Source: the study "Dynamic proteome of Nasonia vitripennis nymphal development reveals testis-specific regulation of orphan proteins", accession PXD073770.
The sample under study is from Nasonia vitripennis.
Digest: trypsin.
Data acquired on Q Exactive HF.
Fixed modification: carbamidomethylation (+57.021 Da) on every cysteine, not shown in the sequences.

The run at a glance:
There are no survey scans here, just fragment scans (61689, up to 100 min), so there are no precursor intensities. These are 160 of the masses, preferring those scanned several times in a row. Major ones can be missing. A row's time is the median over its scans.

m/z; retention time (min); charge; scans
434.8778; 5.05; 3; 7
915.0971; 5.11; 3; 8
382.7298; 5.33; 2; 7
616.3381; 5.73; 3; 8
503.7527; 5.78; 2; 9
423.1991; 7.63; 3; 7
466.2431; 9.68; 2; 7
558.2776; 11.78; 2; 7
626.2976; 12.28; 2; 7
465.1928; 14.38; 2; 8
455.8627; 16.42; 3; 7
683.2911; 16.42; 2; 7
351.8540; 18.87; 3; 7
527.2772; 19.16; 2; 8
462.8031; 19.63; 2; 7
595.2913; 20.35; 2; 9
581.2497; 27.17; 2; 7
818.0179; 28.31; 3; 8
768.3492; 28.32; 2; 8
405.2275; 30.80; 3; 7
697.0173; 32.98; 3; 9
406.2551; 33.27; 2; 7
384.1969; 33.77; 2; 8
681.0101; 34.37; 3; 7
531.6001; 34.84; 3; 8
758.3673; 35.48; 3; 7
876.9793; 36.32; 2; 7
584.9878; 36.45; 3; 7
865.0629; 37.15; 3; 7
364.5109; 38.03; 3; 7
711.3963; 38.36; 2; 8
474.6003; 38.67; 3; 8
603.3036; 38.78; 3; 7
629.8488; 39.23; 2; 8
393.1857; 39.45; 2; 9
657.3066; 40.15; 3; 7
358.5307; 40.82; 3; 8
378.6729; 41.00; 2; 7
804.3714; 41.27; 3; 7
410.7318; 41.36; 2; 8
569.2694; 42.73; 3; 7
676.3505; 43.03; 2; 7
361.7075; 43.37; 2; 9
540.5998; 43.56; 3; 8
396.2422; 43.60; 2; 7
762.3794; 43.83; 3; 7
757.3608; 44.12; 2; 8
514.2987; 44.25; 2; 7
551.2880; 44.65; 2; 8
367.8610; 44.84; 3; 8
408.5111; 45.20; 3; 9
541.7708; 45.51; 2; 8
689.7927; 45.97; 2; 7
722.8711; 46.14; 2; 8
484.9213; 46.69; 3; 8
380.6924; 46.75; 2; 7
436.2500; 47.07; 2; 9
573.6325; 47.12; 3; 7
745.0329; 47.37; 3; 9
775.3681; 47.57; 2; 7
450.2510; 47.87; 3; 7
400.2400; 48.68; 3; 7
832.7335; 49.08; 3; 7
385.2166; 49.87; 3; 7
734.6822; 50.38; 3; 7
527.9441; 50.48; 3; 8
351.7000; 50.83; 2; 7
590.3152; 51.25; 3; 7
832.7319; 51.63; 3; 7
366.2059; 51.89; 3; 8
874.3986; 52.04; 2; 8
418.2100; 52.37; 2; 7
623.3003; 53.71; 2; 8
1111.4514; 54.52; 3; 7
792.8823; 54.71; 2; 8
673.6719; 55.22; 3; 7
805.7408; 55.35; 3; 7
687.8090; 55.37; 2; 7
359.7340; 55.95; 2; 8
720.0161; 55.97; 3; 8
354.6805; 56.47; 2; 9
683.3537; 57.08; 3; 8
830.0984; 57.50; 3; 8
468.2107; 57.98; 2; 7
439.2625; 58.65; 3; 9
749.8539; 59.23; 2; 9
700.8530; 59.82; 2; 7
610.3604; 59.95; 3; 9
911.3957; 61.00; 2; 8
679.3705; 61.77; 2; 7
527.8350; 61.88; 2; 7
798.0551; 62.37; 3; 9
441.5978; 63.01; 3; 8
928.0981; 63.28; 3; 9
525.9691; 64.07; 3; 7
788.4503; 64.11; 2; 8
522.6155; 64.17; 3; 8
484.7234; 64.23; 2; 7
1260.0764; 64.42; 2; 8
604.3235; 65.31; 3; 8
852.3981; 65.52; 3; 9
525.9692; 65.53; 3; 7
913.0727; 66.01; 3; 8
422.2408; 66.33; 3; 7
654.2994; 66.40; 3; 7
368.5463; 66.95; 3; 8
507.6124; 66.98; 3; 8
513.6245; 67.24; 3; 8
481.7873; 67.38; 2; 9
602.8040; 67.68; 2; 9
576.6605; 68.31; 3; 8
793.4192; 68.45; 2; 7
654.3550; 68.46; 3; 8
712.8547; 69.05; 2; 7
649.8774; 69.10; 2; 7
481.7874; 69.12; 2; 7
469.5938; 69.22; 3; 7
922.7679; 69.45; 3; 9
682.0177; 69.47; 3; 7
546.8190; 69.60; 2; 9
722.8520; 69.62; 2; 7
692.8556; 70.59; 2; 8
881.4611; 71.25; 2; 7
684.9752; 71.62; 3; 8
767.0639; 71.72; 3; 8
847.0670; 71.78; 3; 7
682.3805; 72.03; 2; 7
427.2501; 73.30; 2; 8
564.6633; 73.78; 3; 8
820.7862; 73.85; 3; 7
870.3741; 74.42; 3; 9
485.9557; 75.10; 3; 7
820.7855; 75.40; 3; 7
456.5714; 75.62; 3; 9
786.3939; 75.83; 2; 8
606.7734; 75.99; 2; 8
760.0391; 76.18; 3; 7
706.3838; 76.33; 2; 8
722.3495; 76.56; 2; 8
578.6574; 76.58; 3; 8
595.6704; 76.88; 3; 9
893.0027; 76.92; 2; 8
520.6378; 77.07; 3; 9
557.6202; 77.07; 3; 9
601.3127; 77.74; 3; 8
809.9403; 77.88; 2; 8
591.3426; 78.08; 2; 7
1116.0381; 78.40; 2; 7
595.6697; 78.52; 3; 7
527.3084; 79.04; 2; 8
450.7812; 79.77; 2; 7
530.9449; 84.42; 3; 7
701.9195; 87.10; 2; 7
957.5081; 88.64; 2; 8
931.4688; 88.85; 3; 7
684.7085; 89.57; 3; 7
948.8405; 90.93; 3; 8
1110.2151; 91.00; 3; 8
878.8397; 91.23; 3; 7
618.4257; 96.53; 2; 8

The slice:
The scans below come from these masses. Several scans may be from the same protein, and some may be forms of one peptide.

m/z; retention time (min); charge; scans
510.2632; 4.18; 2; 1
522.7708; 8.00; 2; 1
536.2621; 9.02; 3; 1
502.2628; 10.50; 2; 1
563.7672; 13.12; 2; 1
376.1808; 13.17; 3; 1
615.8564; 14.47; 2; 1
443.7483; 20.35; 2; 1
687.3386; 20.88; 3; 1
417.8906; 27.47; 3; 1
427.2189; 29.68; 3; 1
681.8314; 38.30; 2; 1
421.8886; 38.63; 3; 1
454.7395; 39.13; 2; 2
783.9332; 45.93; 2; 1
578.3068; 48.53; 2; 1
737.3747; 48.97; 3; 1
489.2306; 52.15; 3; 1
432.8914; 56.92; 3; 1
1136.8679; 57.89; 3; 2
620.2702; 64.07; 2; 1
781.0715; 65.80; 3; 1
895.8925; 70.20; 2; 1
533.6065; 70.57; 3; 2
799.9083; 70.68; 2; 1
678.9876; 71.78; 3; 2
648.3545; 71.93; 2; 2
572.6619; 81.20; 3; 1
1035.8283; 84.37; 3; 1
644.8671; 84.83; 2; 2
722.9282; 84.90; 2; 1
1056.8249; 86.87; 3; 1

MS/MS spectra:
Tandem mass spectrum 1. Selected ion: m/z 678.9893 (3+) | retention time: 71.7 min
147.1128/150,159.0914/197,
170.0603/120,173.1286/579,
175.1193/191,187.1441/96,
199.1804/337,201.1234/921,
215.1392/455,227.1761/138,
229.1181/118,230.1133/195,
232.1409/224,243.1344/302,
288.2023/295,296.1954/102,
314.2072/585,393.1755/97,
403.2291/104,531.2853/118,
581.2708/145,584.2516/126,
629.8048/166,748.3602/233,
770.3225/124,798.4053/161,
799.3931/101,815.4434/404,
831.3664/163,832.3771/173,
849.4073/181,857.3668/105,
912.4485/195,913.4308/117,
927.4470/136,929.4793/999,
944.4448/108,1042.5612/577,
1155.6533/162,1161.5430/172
Likeliest peptide: GDLDKACALYESYINSSK as its M+1 isotope
Estimated probability: 85%
Protein: Pre-mRNA-processing factor 39 (A0A7M7J4K8)
Explained peaks: 832.3771 b8 13C, 831.3664 b8, 798.4053 y7, 147.1128 y1, 927.4470 y8, 531.2853 y5-NH3, 944.4448 b9

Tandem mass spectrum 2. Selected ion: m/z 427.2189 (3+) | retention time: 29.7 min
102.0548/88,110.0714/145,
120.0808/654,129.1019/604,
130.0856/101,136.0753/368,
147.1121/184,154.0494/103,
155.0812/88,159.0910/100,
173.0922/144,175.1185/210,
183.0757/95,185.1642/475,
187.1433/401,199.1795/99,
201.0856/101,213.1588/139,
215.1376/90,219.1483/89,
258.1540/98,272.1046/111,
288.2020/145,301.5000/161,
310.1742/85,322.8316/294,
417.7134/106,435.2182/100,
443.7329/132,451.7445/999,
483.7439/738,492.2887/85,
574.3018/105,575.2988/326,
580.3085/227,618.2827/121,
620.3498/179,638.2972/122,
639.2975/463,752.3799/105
Likeliest peptide: EAIPVRYEM(ox)R
Estimated probability: 90%
Protein: Uncharacterized protein (100119862, A0A7M7GAV4)
Explained peaks: 451.7445 y7-CH4SO^2, 483.7439 y7^2, 136.0753 Imm-Y, 322.8316 y7^3, 175.1185 y1, 173.0922 a2, 201.0856 b2, 435.2182 y6^2, 258.1540 y2-CH4SO, 183.0757 b2-H2O, 102.0548 a1, 492.2887 b5-H2O

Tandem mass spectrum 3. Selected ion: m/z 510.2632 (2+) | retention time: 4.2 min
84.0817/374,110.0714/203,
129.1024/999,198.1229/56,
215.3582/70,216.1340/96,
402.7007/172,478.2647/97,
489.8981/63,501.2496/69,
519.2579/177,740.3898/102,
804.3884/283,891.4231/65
Likeliest peptide: KSPSTPQM(ox)K
Estimated probability: 90%
Protein: Uncharacterized protein (100119862, A0A7M7GAV4)
Explained peaks: 129.1024 y1-H2O, 84.0817 Imm-K-NH3, 804.3884 y7, 519.2579 y4, 402.7007 y7^2, 740.3898 y7-CH4SO, 478.2647 parent-CH4SO^2, 216.1340 b2, 501.2496 y4-H2O, 891.4231 y8, 198.1229 b2-H2O

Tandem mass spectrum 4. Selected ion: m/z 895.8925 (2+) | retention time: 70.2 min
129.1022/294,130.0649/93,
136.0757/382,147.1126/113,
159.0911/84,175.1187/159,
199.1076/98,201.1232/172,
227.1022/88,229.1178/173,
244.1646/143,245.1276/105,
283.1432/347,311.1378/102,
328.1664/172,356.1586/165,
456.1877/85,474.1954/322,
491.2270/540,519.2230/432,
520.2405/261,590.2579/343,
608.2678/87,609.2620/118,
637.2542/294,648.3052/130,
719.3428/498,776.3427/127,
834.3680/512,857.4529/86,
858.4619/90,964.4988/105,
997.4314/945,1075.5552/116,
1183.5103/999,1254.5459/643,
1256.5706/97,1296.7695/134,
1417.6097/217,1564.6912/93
Likeliest peptide: EPFYAWYDAQSGNSR
Estimated probability: 99%
Protein: Uncharacterized protein (100119862, A0A7M7GAV4)
Explained peaks: 1183.5103 y10, 997.4314 y9, 1254.5459 y11, 834.3680 y8, 719.3428 y7, 519.2230 b4-H2O, 136.0757 Imm-Y, 283.1432 int FY-CO, 590.2579 b5-H2O, 1417.6097 y12, 356.1586 b3-H2O, 175.1187 y1, 648.3052 y6, 776.3427 b6-H2O, 245.1276 int PF, 311.1378 int FY, 199.1076 a2, 1564.6912 y13, 227.1022 b2, 608.2678 b5, 159.0911 Imm-W

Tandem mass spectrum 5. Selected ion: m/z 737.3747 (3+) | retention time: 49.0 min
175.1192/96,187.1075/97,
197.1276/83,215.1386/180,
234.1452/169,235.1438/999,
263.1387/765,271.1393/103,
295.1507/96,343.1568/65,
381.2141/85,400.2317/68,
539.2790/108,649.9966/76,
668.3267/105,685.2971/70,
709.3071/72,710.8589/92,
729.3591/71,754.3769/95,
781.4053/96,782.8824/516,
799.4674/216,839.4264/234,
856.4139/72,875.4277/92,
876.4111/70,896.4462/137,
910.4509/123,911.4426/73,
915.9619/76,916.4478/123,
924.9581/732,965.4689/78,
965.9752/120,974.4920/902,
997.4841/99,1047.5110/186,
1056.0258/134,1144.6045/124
Likeliest peptide: VYVGNLGSSASKHEIESAFSK
Estimated probability: 99%
Protein: RRM domain-containing protein (A0A7M7PXZ4)
Explained peaks: 235.1438 a2, 974.4920 y19^2, 263.1387 b2, 924.9581 y18^2, 782.8824 y15^2, 839.4264 y16^2, 1047.5110 y9, 234.1452 y2, 896.4462 y17^2, 1056.0258 y20^2, 910.4509 y8, 916.4478 y18-NH3^2, 965.9752 y19-NH3^2, 539.2790 y5, 668.3267 y6, 271.1393 int VGN, 781.4053 y7, 754.3769 y14^2, 710.8589 y13^2, 381.2141 y3, 649.9966 y19^3, 915.9619 y18-H2O^2

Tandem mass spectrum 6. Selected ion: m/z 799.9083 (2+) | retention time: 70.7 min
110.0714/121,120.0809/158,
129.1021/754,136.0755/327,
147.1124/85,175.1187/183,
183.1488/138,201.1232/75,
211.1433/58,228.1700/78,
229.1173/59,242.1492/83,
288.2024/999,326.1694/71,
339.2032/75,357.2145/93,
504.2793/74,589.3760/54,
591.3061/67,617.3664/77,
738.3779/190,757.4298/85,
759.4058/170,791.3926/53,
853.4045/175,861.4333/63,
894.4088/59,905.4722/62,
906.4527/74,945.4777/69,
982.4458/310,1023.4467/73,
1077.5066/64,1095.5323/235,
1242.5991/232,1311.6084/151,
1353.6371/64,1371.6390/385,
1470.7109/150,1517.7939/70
Likeliest peptide: KVEFLEDFSTDIR
Estimated probability: 99%
Protein: Pre-mRNA-processing factor 39 (A0A7M7J4K8)
Explained peaks: 288.2024 y2, 1371.6390 y11, 982.4458 y8, 1095.5323 b9, 1242.5991 y10, 738.3779 y6, 175.1187 y1, 853.4045 y7, 120.0809 Imm-F, 1311.6084 b11, 1470.7109 y12, 357.2145 b3, 228.1700 b2, 617.3664 b5, 339.2032 b3-H2O, 201.1232 int VE-CO, 504.2793 b4, 591.3061 y5, 1353.6371 y11-H2O, 861.4333 b7, 229.1173 int VE, 211.1433 b2-NH3, 791.3926 parent-NH3^2

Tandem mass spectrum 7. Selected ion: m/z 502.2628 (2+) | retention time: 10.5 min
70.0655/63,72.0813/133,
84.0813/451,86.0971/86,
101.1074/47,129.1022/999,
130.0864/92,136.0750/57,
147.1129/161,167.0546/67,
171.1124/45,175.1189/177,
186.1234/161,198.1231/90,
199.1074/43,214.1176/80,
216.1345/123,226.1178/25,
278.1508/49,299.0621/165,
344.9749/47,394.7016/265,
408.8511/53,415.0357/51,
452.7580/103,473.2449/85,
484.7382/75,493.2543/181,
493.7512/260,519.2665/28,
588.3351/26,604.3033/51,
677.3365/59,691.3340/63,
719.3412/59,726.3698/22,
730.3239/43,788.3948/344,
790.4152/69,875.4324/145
Relative to scan 3, the neutral mass is about 16.00 Da lighter. The peaks in common include that scan's b2. Shifted by that mass, divided by the ion's charge: scan 3's y7 to 788.3948, y7^2 to 394.7016, y8 to 875.4324.
Likeliest peptide: KSPSTPQMK
Estimated probability: 90%
Protein: Uncharacterized protein (100119862, A0A7M7GAV4)
Explained peaks: 129.1022 y1-H2O, 84.0813 Imm-K-NH3, 788.3948 y7, 394.7016 y7^2, 493.7512 parent-NH3^2, 493.2543 parent-H2O^2, 147.1129 y1, 875.4324 y8, 216.1345 b2, 130.0864 y1-NH3, 198.1231 b2-H2O, 691.3340 y6, 70.0655 Imm-P, 604.3033 y5, 278.1508 y2, 101.1074 a1, 199.1074 b2-NH3, 726.3698 b7

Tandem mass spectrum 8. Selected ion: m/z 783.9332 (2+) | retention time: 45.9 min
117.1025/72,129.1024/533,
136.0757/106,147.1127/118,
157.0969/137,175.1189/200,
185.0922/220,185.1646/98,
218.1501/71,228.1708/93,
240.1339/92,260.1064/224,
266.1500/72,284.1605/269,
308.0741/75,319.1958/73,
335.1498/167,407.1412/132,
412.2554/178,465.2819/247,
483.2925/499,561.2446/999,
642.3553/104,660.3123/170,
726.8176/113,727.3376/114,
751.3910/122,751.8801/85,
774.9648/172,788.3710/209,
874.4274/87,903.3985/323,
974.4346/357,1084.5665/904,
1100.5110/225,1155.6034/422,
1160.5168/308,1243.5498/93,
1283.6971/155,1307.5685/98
Likeliest peptide: SPVKAPLFSTGYTAK
Estimated probability: 99%
Protein: Uncharacterized protein (100119862, A0A7M7GAV4)
Explained peaks: 1084.5665 y10, 129.1024 y1-H2O, 483.2925 b5, 1155.6034 y11, 284.1605 b3, 465.2819 b5-H2O, 185.0922 b2, 412.2554 b4, 1283.6971 y12, 157.0969 a2, 147.1127 y1, 136.0757 Imm-Y, 642.3553 y12^2, 228.1708 int VK, 874.4274 y8, 319.1958 y3, 266.1500 b3-H2O, 218.1501 y2

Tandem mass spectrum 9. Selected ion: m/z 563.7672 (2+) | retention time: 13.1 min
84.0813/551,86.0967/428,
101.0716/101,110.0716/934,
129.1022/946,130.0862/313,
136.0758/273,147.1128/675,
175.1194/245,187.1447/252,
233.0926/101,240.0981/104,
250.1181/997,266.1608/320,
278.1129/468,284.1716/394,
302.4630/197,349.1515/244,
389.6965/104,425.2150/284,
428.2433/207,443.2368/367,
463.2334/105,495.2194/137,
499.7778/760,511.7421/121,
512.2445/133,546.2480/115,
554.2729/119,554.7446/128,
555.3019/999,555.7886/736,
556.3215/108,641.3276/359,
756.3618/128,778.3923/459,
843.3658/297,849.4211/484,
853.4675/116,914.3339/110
Likeliest peptide: NYAHDLEHK
Estimated probability: 99%
Protein: Uncharacterized protein (100119862, A0A7M7GAV4)
Explained peaks: 250.1181 a2, 129.1022 y1-H2O, 110.0716 Imm-H, 147.1128 y1, 84.0813 Imm-K-NH3, 849.4211 y7, 278.1129 b2, 778.3923 y6, 86.0967 Imm-L/I, 284.1716 y2, 641.3276 y5, 266.1608 y2-H2O, 130.0862 y1-NH3, 843.3658 b7, 425.2150 y7^2, 136.0758 Imm-Y, 349.1515 b3, 495.2194 int HDLE, 389.6965 y6^2

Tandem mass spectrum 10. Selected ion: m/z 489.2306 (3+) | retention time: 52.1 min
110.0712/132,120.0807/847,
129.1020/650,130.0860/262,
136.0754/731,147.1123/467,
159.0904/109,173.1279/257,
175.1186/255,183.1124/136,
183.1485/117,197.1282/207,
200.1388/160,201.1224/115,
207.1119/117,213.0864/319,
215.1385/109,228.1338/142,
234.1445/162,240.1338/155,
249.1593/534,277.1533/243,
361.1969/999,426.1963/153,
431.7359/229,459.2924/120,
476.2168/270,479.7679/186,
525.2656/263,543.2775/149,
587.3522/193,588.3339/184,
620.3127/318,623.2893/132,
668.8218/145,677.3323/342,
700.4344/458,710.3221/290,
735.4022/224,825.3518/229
Likeliest peptide: EKADVPDSFDWR as its M+1 isotope
Estimated probability: 99%
Protein: Uncharacterized protein (100119862, A0A7M7GAV4)
Explained peaks: 361.1969 y2, 120.0807 Imm-F, 710.3221 y5, 476.2168 y3, 525.2656 b5-H2O, 175.1186 y1, 825.3518 y6, 240.1338 b2-H2O, 426.1963 b4-H2O, 543.2775 b5, 623.2893 y4, 159.0904 Imm-W

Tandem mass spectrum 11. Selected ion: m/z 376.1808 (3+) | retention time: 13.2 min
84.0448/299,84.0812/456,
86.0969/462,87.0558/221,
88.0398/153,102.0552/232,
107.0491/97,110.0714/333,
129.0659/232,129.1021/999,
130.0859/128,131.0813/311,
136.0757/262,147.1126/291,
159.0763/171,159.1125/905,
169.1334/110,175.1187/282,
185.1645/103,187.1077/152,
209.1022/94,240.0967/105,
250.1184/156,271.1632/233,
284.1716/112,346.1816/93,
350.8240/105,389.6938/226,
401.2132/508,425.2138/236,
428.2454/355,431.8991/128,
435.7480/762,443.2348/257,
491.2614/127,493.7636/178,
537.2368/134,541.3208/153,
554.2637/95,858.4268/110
Same neutral mass as scan 9, in a different charge state and at about the same time. Recurring here: that scan's y1, y2, y6^2 and y7^2.
Likeliest peptide: NYAHDLEHK
Estimated probability: 98%
Protein: Uncharacterized protein (100119862, A0A7M7GAV4)
Explained peaks: 129.1021 y1-H2O, 86.0969 Imm-L/I, 84.0812 Imm-K-NH3, 110.0714 Imm-H, 84.0448 Imm-E-H2O, 147.1126 y1, 136.0757 Imm-Y, 425.2138 y7^2, 102.0552 Imm-E, 389.6938 y6^2, 87.0558 a1, 250.1184 a2, 88.0398 Imm-D, 130.0859 y1-NH3, 284.1716 y2

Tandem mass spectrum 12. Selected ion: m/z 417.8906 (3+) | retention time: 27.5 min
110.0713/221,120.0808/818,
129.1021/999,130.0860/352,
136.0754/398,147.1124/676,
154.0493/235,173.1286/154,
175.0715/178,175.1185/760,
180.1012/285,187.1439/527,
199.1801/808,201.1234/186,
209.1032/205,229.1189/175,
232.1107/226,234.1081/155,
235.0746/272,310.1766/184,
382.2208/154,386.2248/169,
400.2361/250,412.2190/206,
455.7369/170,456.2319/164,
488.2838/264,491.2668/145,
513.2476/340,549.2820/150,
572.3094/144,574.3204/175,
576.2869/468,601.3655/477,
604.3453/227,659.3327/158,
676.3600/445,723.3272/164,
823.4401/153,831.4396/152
Likeliest peptide: LIDSFGEKTNK
Estimated probability: 99%
Protein: Uncharacterized protein (100119862, A0A7M7GAV4)
Explained peaks: 129.1021 y1-H2O, 120.0808 Imm-F, 199.1801 a2, 147.1124 y1, 676.3600 y6, 130.0860 y1-NH3, 513.2476 y9^2, 412.2190 y7^2, 310.1766 y5^2, 455.7369 y8^2, 659.3327 y6-NH3, 823.4401 y7

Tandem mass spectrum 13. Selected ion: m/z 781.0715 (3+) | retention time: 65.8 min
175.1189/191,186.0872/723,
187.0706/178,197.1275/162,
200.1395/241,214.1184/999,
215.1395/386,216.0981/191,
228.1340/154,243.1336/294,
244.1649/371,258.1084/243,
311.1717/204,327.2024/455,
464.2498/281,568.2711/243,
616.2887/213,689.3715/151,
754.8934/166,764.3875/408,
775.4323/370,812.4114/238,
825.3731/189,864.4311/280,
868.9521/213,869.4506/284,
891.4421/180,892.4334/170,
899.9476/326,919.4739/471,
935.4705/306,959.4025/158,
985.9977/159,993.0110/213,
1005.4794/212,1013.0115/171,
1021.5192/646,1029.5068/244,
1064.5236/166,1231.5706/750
Likeliest peptide: ANLGFTLDVNHLADRNEAELK as its M+1 isotope
Estimated probability: 90%
Protein: Uncharacterized protein (100119862, A0A7M7GAV4)
Explained peaks: 186.0872 b2, 1021.5192 y18^2, 919.4739 y16^2, 869.4506 y15^2 13C, 812.4114 y14^2, 868.9521 y15^2, 993.0110 y17^2, 1013.0115 y18-NH3^2, 754.8934 y13^2

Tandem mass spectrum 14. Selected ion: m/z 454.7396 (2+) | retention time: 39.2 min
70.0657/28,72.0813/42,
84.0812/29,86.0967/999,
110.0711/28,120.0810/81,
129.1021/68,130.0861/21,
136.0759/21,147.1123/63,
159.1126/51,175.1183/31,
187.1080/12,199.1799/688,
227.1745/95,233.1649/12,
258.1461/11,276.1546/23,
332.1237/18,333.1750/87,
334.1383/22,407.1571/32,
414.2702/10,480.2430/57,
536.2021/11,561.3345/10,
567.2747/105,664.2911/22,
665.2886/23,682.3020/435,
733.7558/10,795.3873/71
Against scan 12, this peptide measures about 343.19 Da lighter. Recurring here: that scan's y1. Moved by the same mass: scan 12's y6 to 333.1750 (y3 here), y7 to 480.2430 (y4 here).
Likeliest peptide: LIDSFGEK
Estimated probability: 99%
Protein: Uncharacterized protein (100119862, A0A7M7GAV4)
Explained peaks: 86.0967 Imm-L/I, 199.1799 a2, 682.3020 y6, 567.2747 y5, 227.1745 b2, 333.1750 y3, 120.0810 Imm-F, 795.3873 y7, 129.1021 y1-H2O, 147.1123 y1, 480.2430 y4, 407.1571 int DSFG, 84.0812 Imm-K-NH3, 276.1546 y2, 664.2911 y6-H2O, 334.1383 int FGE, 130.0861 y1-NH3, 258.1461 y2-H2O

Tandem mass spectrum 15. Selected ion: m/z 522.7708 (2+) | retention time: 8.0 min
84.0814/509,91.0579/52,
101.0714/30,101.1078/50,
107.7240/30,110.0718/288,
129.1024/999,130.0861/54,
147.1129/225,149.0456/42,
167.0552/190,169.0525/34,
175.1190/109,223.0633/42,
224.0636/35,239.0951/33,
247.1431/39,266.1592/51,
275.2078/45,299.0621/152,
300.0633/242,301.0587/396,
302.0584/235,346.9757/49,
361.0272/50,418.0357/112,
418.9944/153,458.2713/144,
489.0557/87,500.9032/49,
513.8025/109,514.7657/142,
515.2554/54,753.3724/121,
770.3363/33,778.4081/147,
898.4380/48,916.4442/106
Likeliest peptide: KYADYEKK
Estimated probability: 80%
Protein: Pre-mRNA-processing factor 39 (A0A7M7J4K8), if the peptide is right
Explained peaks: 129.1024 y1-H2O, 84.0814 Imm-K-NH3, 147.1129 y1, 753.3724 y6, 916.4442 y7, 130.0861 y1-NH3, 101.1078 a1, 898.4380 b7, 275.2078 y2, 770.3363 b6

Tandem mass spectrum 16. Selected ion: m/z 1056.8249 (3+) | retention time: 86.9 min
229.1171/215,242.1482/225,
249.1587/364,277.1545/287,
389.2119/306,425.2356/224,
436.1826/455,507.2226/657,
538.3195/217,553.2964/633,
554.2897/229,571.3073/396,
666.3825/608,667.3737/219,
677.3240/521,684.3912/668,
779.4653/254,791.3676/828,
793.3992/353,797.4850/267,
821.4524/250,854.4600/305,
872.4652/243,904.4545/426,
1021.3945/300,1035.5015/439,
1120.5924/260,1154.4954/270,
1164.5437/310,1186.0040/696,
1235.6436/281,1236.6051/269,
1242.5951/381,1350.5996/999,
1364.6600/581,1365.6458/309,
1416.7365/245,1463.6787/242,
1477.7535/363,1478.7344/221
Likeliest peptide: IDLQTIIPDTTGM(ox)ECIGEEMINGLACEK as its M+1 isotope
Estimated probability: 90%
Protein: Uncharacterized protein (100119862, A0A7M7GAV4)
Explained peaks: 1350.5996 y12, 791.3676 y7, 1186.0040 y21^2, 684.3912 b6, 507.2226 y4, 553.2964 b5-H2O, 666.3825 b6-H2O, 677.3240 y6, 436.1826 y3, 1035.5015 y9, 904.4545 y8, 571.3073 b5, 1164.5437 y10, 797.4850 b7, 779.4653 b7-H2O, 1463.6787 y13, 554.2897 b5-NH3, 242.1482 int LQ, 667.3737 b6-NH3, 229.1171 b2

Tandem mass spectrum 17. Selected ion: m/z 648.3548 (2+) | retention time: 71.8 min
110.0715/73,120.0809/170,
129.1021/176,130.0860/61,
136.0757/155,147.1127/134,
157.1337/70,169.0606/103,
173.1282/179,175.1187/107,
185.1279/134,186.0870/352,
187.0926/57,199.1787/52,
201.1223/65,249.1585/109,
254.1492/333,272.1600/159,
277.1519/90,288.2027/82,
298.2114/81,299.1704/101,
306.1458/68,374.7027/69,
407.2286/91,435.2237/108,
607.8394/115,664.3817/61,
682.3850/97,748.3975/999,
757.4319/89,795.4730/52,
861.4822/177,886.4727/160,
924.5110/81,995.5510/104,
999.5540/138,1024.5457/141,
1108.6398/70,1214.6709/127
Likeliest peptide: GTLYIPYAEIR
Estimated probability: 99%
Protein: Uncharacterized protein (100119862, A0A7M7GAV4)
Explained peaks: 748.3975 y6, 254.1492 b3-H2O, 861.4822 y7, 272.1600 b3, 136.0757 Imm-Y, 1024.5457 y8, 249.1585 int LY-CO, 435.2237 b4, 175.1187 y1, 407.2286 a4, 277.1519 int LY, 288.2027 y2, 374.7027 y6^2

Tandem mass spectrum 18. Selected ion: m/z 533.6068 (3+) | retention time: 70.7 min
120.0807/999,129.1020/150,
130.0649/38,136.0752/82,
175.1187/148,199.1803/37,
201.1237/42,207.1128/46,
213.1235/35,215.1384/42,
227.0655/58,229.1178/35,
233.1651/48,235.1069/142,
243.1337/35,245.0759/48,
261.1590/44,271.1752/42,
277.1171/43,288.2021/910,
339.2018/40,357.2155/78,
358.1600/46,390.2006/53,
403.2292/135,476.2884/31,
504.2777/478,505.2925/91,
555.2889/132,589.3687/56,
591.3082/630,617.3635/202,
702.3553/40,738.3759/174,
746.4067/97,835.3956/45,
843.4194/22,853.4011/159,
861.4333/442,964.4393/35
The same neutral mass as scan 6, at another charge and at about the same time. Recurring here: scan 6's b4, b5, b7, y1, y2, y5, y6 and y7.
Likeliest peptide: KVEFLEDFSTDIR
Estimated probability: 99%
Protein: Pre-mRNA-processing factor 39 (A0A7M7J4K8)
Explained peaks: 120.0807 Imm-F, 288.2021 y2, 591.3082 y5, 504.2777 b4, 861.4333 b7, 617.3635 b5, 738.3759 y6, 853.4011 y7, 175.1187 y1, 235.1069 int FS, 403.2292 y3, 746.4067 b6, 357.2155 b3, 227.0655 int ED-H2O, 589.3687 a5, 390.2006 int EFL, 233.1651 int FL-CO, 245.0759 int ED, 358.1600 int LED, 207.1128 int FS-CO, 835.3956 y7-H2O, 261.1590 int FL, 277.1171 int EF, 271.1752 y2-NH3, 201.1237 int VE-CO, 215.1384 int LE-CO, 339.2018 b3-H2O, 964.4393 y8-H2O, 243.1337 int LE, 229.1178 int VE, 476.2884 a4, 843.4194 b7-H2O

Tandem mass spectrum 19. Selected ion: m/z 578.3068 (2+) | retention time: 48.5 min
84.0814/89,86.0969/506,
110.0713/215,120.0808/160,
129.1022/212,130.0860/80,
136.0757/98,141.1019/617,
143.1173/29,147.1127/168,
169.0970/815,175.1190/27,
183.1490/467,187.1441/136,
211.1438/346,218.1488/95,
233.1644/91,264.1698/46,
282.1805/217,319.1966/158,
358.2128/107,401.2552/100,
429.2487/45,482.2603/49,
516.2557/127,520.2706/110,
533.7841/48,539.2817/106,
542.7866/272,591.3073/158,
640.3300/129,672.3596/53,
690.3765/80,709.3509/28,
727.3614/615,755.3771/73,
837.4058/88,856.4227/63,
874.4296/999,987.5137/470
Relative to scan 8, this peptide measures about 411.25 Da lighter. Shared peaks include scan 8's y1, y2, y3 and y8.
Likeliest peptide: APLFSTGYTAK
Estimated probability: 99%
Protein: Uncharacterized protein (100119862, A0A7M7GAV4)
Explained peaks: 874.4296 y8, 169.0970 b2, 141.1019 a2, 727.3614 y7, 86.0969 Imm-L/I, 987.5137 y9, 183.1490 int PL-CO, 211.1438 int PL, 542.7866 y10^2, 282.1805 b3, 129.1022 y1-H2O, 147.1127 y1, 120.0808 Imm-F, 319.1966 y3, 640.3300 y6, 358.2128 int PLF, 539.2817 y5, 401.2552 a4, 136.0757 Imm-Y, 218.1488 y2, 84.0814 Imm-K-NH3, 837.4058 b8, 130.0860 y1-NH3, 856.4227 y8-H2O, 482.2603 y4, 533.7841 y10-H2O^2, 264.1698 b3-H2O, 429.2487 b4, 709.3509 y7-H2O

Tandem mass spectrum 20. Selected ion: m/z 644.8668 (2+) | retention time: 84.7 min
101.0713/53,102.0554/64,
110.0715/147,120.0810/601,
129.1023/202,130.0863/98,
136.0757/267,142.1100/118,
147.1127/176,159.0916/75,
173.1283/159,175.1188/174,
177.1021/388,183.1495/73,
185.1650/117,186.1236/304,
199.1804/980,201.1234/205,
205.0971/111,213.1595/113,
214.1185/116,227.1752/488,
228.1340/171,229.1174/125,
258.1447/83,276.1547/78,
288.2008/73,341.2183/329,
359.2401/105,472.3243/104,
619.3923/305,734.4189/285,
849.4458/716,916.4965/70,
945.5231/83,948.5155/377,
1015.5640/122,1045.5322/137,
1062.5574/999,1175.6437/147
Likeliest peptide: ILNVDDFLALR
Estimated probability: 99%
Protein: Pre-mRNA-processing factor 39 (A0A7M7J4K8)
Explained peaks: 1062.5574 y9, 199.1804 a2, 849.4458 y7, 120.0810 Imm-F, 227.1752 b2, 948.5155 y8, 341.2183 b3, 619.3923 y5, 186.1236 int NV-CO, 734.4189 y6, 175.1188 y1, 228.1340 int LN, 1175.6437 y10, 1045.5322 y9-NH3, 214.1185 int NV, 359.2401 y3, 472.3243 y4, 288.2008 y2

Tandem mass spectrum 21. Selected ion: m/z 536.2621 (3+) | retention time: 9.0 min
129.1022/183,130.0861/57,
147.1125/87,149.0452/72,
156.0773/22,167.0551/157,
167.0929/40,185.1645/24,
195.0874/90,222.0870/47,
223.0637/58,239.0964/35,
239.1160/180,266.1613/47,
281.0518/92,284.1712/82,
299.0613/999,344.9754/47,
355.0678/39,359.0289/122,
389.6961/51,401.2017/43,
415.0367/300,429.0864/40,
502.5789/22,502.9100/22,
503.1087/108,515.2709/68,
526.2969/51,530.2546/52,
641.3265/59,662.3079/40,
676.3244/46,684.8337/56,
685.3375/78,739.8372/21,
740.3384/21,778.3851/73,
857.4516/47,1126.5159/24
Against scan 11, this peptide measures about 480.24 Da heavier. The peaks in common include scan 11's y1, y2 and y6^2.
Likeliest peptide: THNKNYAHDLEHK
Estimated probability: 99%
Protein: Uncharacterized protein (100119862, A0A7M7GAV4)
Explained peaks: 129.1022 y1-H2O, 239.1160 b2, 147.1125 y1, 284.1712 y2, 685.3375 y11^2 13C, 778.3851 y6, 641.3265 y5, 130.0861 y1-NH3, 684.8337 y11^2, 530.2546 parent-H2O^3, 389.6961 y6^2, 526.2969 y4, 266.1613 y2-H2O, 676.3244 y11-NH3^2, 662.3079 b11^2, 1126.5159 y9, 502.9100 y12^3 13C, 502.5789 y12^3, 740.3384 b6-H2O

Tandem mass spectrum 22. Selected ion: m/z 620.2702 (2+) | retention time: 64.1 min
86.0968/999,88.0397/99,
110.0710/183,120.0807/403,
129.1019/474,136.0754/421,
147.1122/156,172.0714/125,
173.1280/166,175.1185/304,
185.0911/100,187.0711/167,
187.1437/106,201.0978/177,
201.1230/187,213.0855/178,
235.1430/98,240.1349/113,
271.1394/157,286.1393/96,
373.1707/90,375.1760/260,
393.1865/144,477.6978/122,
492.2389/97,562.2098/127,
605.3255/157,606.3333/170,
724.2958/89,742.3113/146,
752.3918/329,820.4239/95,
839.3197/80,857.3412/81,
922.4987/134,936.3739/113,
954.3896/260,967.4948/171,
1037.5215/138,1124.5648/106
Likeliest peptide: ADVPDSFDW(diox)R
Estimated probability: 90%
Protein: Uncharacterized protein (100119862, A0A7M7GAV4)
Explained peaks: 120.0807 Imm-F, 175.1185 y1, 954.3896 y7, 375.1760 y2-H2O, 187.0711 b2, 742.3113 y5, 393.1865 y2, 562.2098 int PDSFD, 477.6978 y7^2, 936.3739 y7-H2O, 88.0397 Imm-D, 286.1393 b3, 724.2958 y5-H2O, 857.3412 y6, 839.3197 y6-H2O

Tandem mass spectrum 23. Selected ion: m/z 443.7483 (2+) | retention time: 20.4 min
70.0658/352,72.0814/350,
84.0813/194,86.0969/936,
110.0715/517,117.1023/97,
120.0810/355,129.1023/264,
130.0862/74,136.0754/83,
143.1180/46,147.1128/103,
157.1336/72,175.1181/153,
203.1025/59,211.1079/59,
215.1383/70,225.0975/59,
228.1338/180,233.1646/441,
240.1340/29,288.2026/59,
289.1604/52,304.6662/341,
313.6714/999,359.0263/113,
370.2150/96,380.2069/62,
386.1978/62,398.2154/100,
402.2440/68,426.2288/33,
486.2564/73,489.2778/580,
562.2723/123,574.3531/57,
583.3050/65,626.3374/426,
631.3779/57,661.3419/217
Likeliest peptide: FIHSINR
Estimated probability: 99%
Protein: Uncharacterized protein (100119862, A0A7M7GAV4)
Explained peaks: 313.6714 y5^2, 86.0969 Imm-L/I, 489.2778 y4, 110.0715 Imm-H, 233.1646 a2, 626.3374 y5, 120.0810 Imm-F, 304.6662 y5-H2O^2, 228.1338 int IN, 175.1181 y1, 398.2154 b3, 370.2150 y6^2, 402.2440 y3, 380.2069 b3-H2O, 225.0975 int HS, 289.1604 y2

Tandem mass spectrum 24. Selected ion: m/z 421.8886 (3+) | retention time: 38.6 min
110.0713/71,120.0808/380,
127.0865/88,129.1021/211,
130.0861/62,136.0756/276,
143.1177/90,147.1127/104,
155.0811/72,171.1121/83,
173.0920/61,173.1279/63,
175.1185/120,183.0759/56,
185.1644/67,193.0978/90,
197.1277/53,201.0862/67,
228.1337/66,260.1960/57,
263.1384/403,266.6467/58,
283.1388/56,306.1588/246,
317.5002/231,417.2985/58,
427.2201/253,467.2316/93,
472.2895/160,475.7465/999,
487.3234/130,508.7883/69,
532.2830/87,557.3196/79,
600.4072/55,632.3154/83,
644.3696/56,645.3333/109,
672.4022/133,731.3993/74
Relative to scan 2, the neutral mass is about 15.99 Da lighter. Recurring here: that scan's b2 and y1. Shifted by that mass, divided by the ion's charge: that scan's y6^2 to 427.2201, y7^2 to 475.7465, y7^3 to 317.5002.
Likeliest peptide: EAIPVRYEMR
Estimated probability: 99%
Protein: Uncharacterized protein (100119862, A0A7M7GAV4)
Explained peaks: 475.7465 y7^2, 136.0756 Imm-Y, 427.2201 y6^2, 306.1588 y2, 317.5002 y7^3, 175.1185 y1, 645.3333 int PVRYE, 467.2316 y7-NH3^2, 532.2830 y8^2, 201.0862 b2, 173.0920 a2, 183.0759 b2-H2O, 197.1277 int PV

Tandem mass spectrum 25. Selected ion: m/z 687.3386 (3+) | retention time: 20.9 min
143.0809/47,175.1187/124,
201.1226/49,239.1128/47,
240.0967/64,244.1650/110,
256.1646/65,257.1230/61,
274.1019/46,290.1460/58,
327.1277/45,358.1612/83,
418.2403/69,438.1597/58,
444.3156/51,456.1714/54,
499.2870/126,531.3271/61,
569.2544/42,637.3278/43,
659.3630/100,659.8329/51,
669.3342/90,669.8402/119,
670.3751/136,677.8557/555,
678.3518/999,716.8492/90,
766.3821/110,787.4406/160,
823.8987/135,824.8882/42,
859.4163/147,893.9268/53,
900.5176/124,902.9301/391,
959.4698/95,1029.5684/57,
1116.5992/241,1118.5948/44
Likeliest peptide: AAISADVDSSDKSDAKPASPK
Estimated probability: 90%
Protein: Pre-mRNA-processing factor 39 (A0A7M7J4K8)
Explained peaks: 902.9301 y18^2, 859.4163 y17^2, 823.8987 y16^2, 499.2870 y5, 244.1650 y2, 766.3821 y15^2, 959.4698 y19^2, 716.8492 y14^2, 256.1646 b3, 893.9268 y18-H2O^2, 143.0809 b2, 274.1019 int SAD
Probably mixed in: QQSEIQQIKDR (2+), giving 175.1187 y1, 257.1230 b2, 290.1460 y2, 418.2403 y3, 531.3271 y4, 787.4406 y6, 1029.5684 y8, 1116.5992 y9

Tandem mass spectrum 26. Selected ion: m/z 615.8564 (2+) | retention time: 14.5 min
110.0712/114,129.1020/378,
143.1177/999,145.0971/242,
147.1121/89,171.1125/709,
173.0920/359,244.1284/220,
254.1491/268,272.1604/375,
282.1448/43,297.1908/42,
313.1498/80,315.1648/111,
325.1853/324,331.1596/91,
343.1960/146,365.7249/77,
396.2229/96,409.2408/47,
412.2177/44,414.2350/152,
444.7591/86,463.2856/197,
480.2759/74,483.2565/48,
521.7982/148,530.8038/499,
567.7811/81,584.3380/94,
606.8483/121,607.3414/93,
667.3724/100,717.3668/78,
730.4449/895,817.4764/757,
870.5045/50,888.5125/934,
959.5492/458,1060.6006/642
Likeliest peptide: AVTAASPAVSTKK
Estimated probability: 99%
Protein: Pre-mRNA-processing factor 39 (A0A7M7J4K8)
Explained peaks: 143.1177 a2, 888.5125 y9, 730.4449 y7, 817.4764 y8, 171.1125 b2, 1060.6006 y11, 530.8038 y11^2, 959.5492 y10, 129.1020 y1-H2O, 272.1604 b3, 173.0920 int TA, 325.1853 b4-H2O, 254.1491 b3-H2O, 145.0971 int TA-CO, 244.1284 int TAA, 463.2856 y4, 414.2350 b5, 521.7982 y11-H2O^2, 343.1960 b4, 606.8483 parent-H2O^2, 396.2229 b5-H2O, 584.3380 int PAVSTK, 607.3414 parent-NH3^2, 331.1596 int TAAS, 147.1121 y1, 444.7591 y9^2, 365.7249 y7^2, 480.2759 y10^2, 870.5045 y9-H2O, 483.2565 b6-H2O, 409.2408 y8^2

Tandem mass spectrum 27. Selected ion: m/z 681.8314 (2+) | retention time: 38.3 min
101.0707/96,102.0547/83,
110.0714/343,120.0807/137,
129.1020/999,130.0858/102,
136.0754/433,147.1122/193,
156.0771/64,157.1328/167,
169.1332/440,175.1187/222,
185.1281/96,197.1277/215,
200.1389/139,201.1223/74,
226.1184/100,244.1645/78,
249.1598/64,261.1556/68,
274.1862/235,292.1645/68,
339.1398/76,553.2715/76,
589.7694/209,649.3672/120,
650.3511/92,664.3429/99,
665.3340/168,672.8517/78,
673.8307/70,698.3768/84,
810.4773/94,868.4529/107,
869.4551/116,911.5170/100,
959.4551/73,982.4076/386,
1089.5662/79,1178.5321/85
Likeliest peptide: IAPVTDEDNFNK
Estimated probability: 90%
Protein: Uncharacterized protein (100119862, A0A7M7GAV4)
Explained peaks: 129.1020 y1-H2O, 982.4076 y8, 589.7694 y10^2, 147.1122 y1, 157.1328 a2, 120.0807 Imm-F, 130.0858 y1-NH3, 185.1281 b2, 1178.5321 y10, 102.0547 Imm-E, 261.1556 y2

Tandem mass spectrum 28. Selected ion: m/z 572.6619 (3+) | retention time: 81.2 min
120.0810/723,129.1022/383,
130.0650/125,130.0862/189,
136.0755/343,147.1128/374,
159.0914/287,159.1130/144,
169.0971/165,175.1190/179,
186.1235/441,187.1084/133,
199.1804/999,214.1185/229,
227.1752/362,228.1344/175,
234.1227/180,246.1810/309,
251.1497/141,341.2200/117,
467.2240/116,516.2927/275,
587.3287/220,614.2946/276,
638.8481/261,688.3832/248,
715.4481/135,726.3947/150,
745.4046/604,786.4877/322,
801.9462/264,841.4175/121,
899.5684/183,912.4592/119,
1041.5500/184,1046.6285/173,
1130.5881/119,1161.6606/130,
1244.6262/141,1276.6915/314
Against scan 20, the neutral mass is about 427.24 Da heavier. Shared peaks include scan 20's b2 and b3. Moved by the same mass: scan 20's y2 to 715.4481 (y6 here), y3 to 786.4877 (y7 here), y4 to 899.5684 (y8 here), y5 to 1046.6285 (y9 here), y6 to 1161.6606 (y10 here).
Likeliest peptide: ILNVDDFLALRAEVK
Estimated probability: 99%
Protein: Pre-mRNA-processing factor 39 (A0A7M7J4K8)
Explained peaks: 199.1804 a2, 120.0810 Imm-F, 745.4046 y13^2, 186.1235 int NV-CO, 129.1022 y1-H2O, 147.1128 y1, 227.1752 b2, 786.4877 y7, 1276.6915 y11, 246.1810 y2, 801.9462 y14^2, 638.8481 y11^2, 688.3832 y12^2, 214.1185 int NV, 130.0862 y1-NH3, 899.5684 y8, 228.1344 int LN, 1046.6285 y9, 715.4481 y6, 1161.6606 y10, 341.2200 b3

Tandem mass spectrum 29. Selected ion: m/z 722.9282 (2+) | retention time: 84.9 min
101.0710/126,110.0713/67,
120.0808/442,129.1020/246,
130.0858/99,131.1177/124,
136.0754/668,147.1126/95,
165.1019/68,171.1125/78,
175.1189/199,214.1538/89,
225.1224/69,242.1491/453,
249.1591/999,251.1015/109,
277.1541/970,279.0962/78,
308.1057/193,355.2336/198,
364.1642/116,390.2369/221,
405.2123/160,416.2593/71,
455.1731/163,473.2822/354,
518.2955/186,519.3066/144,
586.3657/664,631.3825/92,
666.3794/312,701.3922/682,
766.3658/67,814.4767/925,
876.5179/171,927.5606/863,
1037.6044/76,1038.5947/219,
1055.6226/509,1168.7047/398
Likeliest peptide: LYLQLIDLGLQR
Estimated probability: 99%
Protein: Pre-mRNA-processing factor 39 (A0A7M7J4K8)
Explained peaks: 249.1591 a2, 277.1541 b2, 814.4767 y7, 927.5606 y8, 701.3922 y6, 136.0754 Imm-Y, 586.3657 y5, 1055.6226 y9, 242.1491 int LQ, 1168.7047 y10, 473.2822 y4, 666.3794 y11^2, 390.2369 b3, 1038.5947 y9-NH3, 175.1189 y1, 355.2336 int LQL, 518.2955 b4, 405.2123 int YLQ, 519.3066 y9-H2O^2, 101.0710 Imm-Q, 631.3825 b5, 214.1538 int LQ-CO, 171.1125 int LG, 1037.6044 y9-H2O, 416.2593 y3

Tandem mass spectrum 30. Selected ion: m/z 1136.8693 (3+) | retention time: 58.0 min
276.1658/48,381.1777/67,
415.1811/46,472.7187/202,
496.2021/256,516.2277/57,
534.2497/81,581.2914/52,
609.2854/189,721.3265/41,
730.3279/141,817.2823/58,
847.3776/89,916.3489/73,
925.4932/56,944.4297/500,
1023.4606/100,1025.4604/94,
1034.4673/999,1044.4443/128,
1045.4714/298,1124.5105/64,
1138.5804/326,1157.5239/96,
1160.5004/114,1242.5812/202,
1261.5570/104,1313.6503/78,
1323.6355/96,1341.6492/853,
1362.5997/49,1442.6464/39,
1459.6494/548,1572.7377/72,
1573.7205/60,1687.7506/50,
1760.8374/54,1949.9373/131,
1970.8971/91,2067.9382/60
Likeliest peptide: AILKPDESASDDVPPGEDLPTTDTPPTDEETR
Estimated probability: 90%
Protein: Pre-mRNA-processing factor 39 (A0A7M7J4K8)
Explained peaks: 1034.4673 y19^2, 1341.6492 b13, 1459.6494 y13, 944.4297 y8, 1045.4714 y9, 496.2021 int PPGED, 1242.5812 b12, 472.7187 y8^2, 609.2854 int PPGEDL, 730.3279 y13^2, 1949.9373 b19, 1160.5004 y10, 1261.5570 y11, 1323.6355 b13-H2O, 1025.4604 y19-H2O^2, 847.3776 y7, 534.2497 y4, 1313.6503 a13, 1572.7377 y14, 381.1777 int PPGE, 2067.9382 y19, 516.2277 int PTTDT, 925.4932 b9, 1687.7506 y15, 1362.5997 y12, 276.1658 y2, 415.1811 int GEDL, 721.3265 y13-H2O^2

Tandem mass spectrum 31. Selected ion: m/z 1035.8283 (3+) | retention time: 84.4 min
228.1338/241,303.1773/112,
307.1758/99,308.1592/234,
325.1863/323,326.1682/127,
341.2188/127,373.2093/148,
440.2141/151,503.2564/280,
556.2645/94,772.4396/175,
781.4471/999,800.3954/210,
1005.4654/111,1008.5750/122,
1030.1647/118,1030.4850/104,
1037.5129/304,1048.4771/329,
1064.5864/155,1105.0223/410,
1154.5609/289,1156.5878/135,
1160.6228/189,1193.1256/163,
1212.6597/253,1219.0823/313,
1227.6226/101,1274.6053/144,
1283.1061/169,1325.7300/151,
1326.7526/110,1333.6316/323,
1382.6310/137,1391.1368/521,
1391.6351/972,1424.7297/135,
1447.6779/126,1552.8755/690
Likeliest peptide: NPIDTQEVISYMDLFIDREHADAEQR
Estimated probability: 99%
Protein: Pre-mRNA-processing factor 39 (A0A7M7J4K8)
Explained peaks: 1391.6351 b12, 1391.1368 y23^2, 1105.0223 y18^2, 1048.4771 y17^2, 325.1863 b3, 1333.6316 y22^2, 1219.0823 y20^2, 1154.5609 y19^2, 503.2564 y4, 308.1592 b3-NH3, 800.3954 y13^2, 1283.1061 y21^2, 440.2141 b4, 1274.6053 y21-NH3^2, 1382.6310 y23-NH3^2, 326.1682 int PID, 1447.6779 y24^2, 303.1773 y2, 307.1758 b3-H2O, 556.2645 y9^2

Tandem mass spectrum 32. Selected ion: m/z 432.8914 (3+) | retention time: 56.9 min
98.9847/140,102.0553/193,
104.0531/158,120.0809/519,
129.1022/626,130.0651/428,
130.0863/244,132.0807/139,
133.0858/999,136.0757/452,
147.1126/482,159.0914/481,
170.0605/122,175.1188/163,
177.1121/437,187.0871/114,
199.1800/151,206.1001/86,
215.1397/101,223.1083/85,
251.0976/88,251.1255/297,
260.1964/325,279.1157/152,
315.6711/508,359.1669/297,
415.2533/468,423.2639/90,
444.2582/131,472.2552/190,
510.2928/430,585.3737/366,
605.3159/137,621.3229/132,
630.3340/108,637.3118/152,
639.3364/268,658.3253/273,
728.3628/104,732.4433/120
Likeliest peptide: SDRLWESYLK
Estimated probability: 99%
Protein: Pre-mRNA-processing factor 39 (A0A7M7J4K8)
Explained peaks: 129.1022 y1-H2O, 147.1126 y1, 159.0914 Imm-W, 136.0757 Imm-Y, 510.2928 y4, 260.1964 y2, 359.1669 b3, 658.3253 b5, 639.3364 y5, 130.0863 y1-NH3, 102.0553 Imm-E, 472.2552 b4, 605.3159 y9^2, 621.3229 y5-H2O, 444.2582 a4, 630.3340 a5, 423.2639 y3

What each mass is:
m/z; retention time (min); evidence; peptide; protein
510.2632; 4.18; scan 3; KSPSTPQM(ox)K; Uncharacterized protein (A0A7M7GAV4)
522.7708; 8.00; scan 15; KYADYEKK (uncertain); Pre-mRNA-processing factor 39 (A0A7M7J4K8), if the peptide is right
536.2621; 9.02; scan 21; THNKNYAHDLEHK; Uncharacterized protein (A0A7M7GAV4)
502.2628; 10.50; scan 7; KSPSTPQMK; Uncharacterized protein (A0A7M7GAV4)
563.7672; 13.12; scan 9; NYAHDLEHK; Uncharacterized protein (A0A7M7GAV4)
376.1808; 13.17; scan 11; NYAHDLEHK; Uncharacterized protein (A0A7M7GAV4)
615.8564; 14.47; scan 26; AVTAASPAVSTKK; Pre-mRNA-processing factor 39 (A0A7M7J4K8)
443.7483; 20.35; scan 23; FIHSINR; Uncharacterized protein (A0A7M7GAV4)
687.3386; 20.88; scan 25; AAISADVDSSDKSDAKPASPK; Pre-mRNA-processing factor 39 (A0A7M7J4K8)
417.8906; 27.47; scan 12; LIDSFGEKTNK; Uncharacterized protein (A0A7M7GAV4)
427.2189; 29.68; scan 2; EAIPVRYEM(ox)R; Uncharacterized protein (A0A7M7GAV4)
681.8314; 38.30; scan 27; IAPVTDEDNFNK; Uncharacterized protein (A0A7M7GAV4)
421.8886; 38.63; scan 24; EAIPVRYEMR; Uncharacterized protein (A0A7M7GAV4)
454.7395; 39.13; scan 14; LIDSFGEK; Uncharacterized protein (A0A7M7GAV4)
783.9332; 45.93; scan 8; SPVKAPLFSTGYTAK; Uncharacterized protein (A0A7M7GAV4)
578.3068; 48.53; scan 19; APLFSTGYTAK; Uncharacterized protein (A0A7M7GAV4)
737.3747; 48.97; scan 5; VYVGNLGSSASKHEIESAFSK; RRM domain-containing protein (A0A7M7PXZ4)
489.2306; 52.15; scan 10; EKADVPDSFDWR as its M+1 isotope; Uncharacterized protein (A0A7M7GAV4)
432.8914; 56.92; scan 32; SDRLWESYLK; Pre-mRNA-processing factor 39 (A0A7M7J4K8)
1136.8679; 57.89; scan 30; AILKPDESASDDVPPGEDLPTTDTPPTDEETR; Pre-mRNA-processing factor 39 (A0A7M7J4K8)
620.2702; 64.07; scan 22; ADVPDSFDW(diox)R; Uncharacterized protein (A0A7M7GAV4)
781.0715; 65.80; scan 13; ANLGFTLDVNHLADRNEAELK as its M+1 isotope; Uncharacterized protein (A0A7M7GAV4)
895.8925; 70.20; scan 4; EPFYAWYDAQSGNSR; Uncharacterized protein (A0A7M7GAV4)
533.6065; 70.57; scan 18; KVEFLEDFSTDIR; Pre-mRNA-processing factor 39 (A0A7M7J4K8)
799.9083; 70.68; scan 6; KVEFLEDFSTDIR; Pre-mRNA-processing factor 39 (A0A7M7J4K8)
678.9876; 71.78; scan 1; GDLDKACALYESYINSSK as its M+1 isotope; Pre-mRNA-processing factor 39 (A0A7M7J4K8)
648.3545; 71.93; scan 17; GTLYIPYAEIR; Uncharacterized protein (A0A7M7GAV4)
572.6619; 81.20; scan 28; ILNVDDFLALRAEVK; Pre-mRNA-processing factor 39 (A0A7M7J4K8)
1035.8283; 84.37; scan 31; NPIDTQEVISYMDLFIDREHADAEQR; Pre-mRNA-processing factor 39 (A0A7M7J4K8)
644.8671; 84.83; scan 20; ILNVDDFLALR; Pre-mRNA-processing factor 39 (A0A7M7J4K8)
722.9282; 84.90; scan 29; LYLQLIDLGLQR; Pre-mRNA-processing factor 39 (A0A7M7J4K8)
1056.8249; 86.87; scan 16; IDLQTIIPDTTGM(ox)ECIGEEMINGLACEK as its M+1 isotope; Uncharacterized protein (A0A7M7GAV4)

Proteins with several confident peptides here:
- Scans 1, 6, 18, 20, 25, 26, 28, 29, 30, 31 and 32: 10 peptides of Pre-mRNA-processing factor 39 (A0A7M7J4K8). These scans cover residues 29-41, 470-490, 617-626, 671-717, 882-899, 942-979 and 986-998 of its 1119 residues. Scan 15 may belong here too.
- Scans 2, 3, 4, 7, 8, 9, 10, 11, 12, 13, 14, 16, 17, 19, 21, 22, 23, 24 and 27: 16 peptides of Uncharacterized protein (100119862, A0A7M7GAV4). These scans cover residues 21-61, 86-97, 111-138, 141-151, 160-178, 254-266, 278-305 and 330-341 of its 553 residues.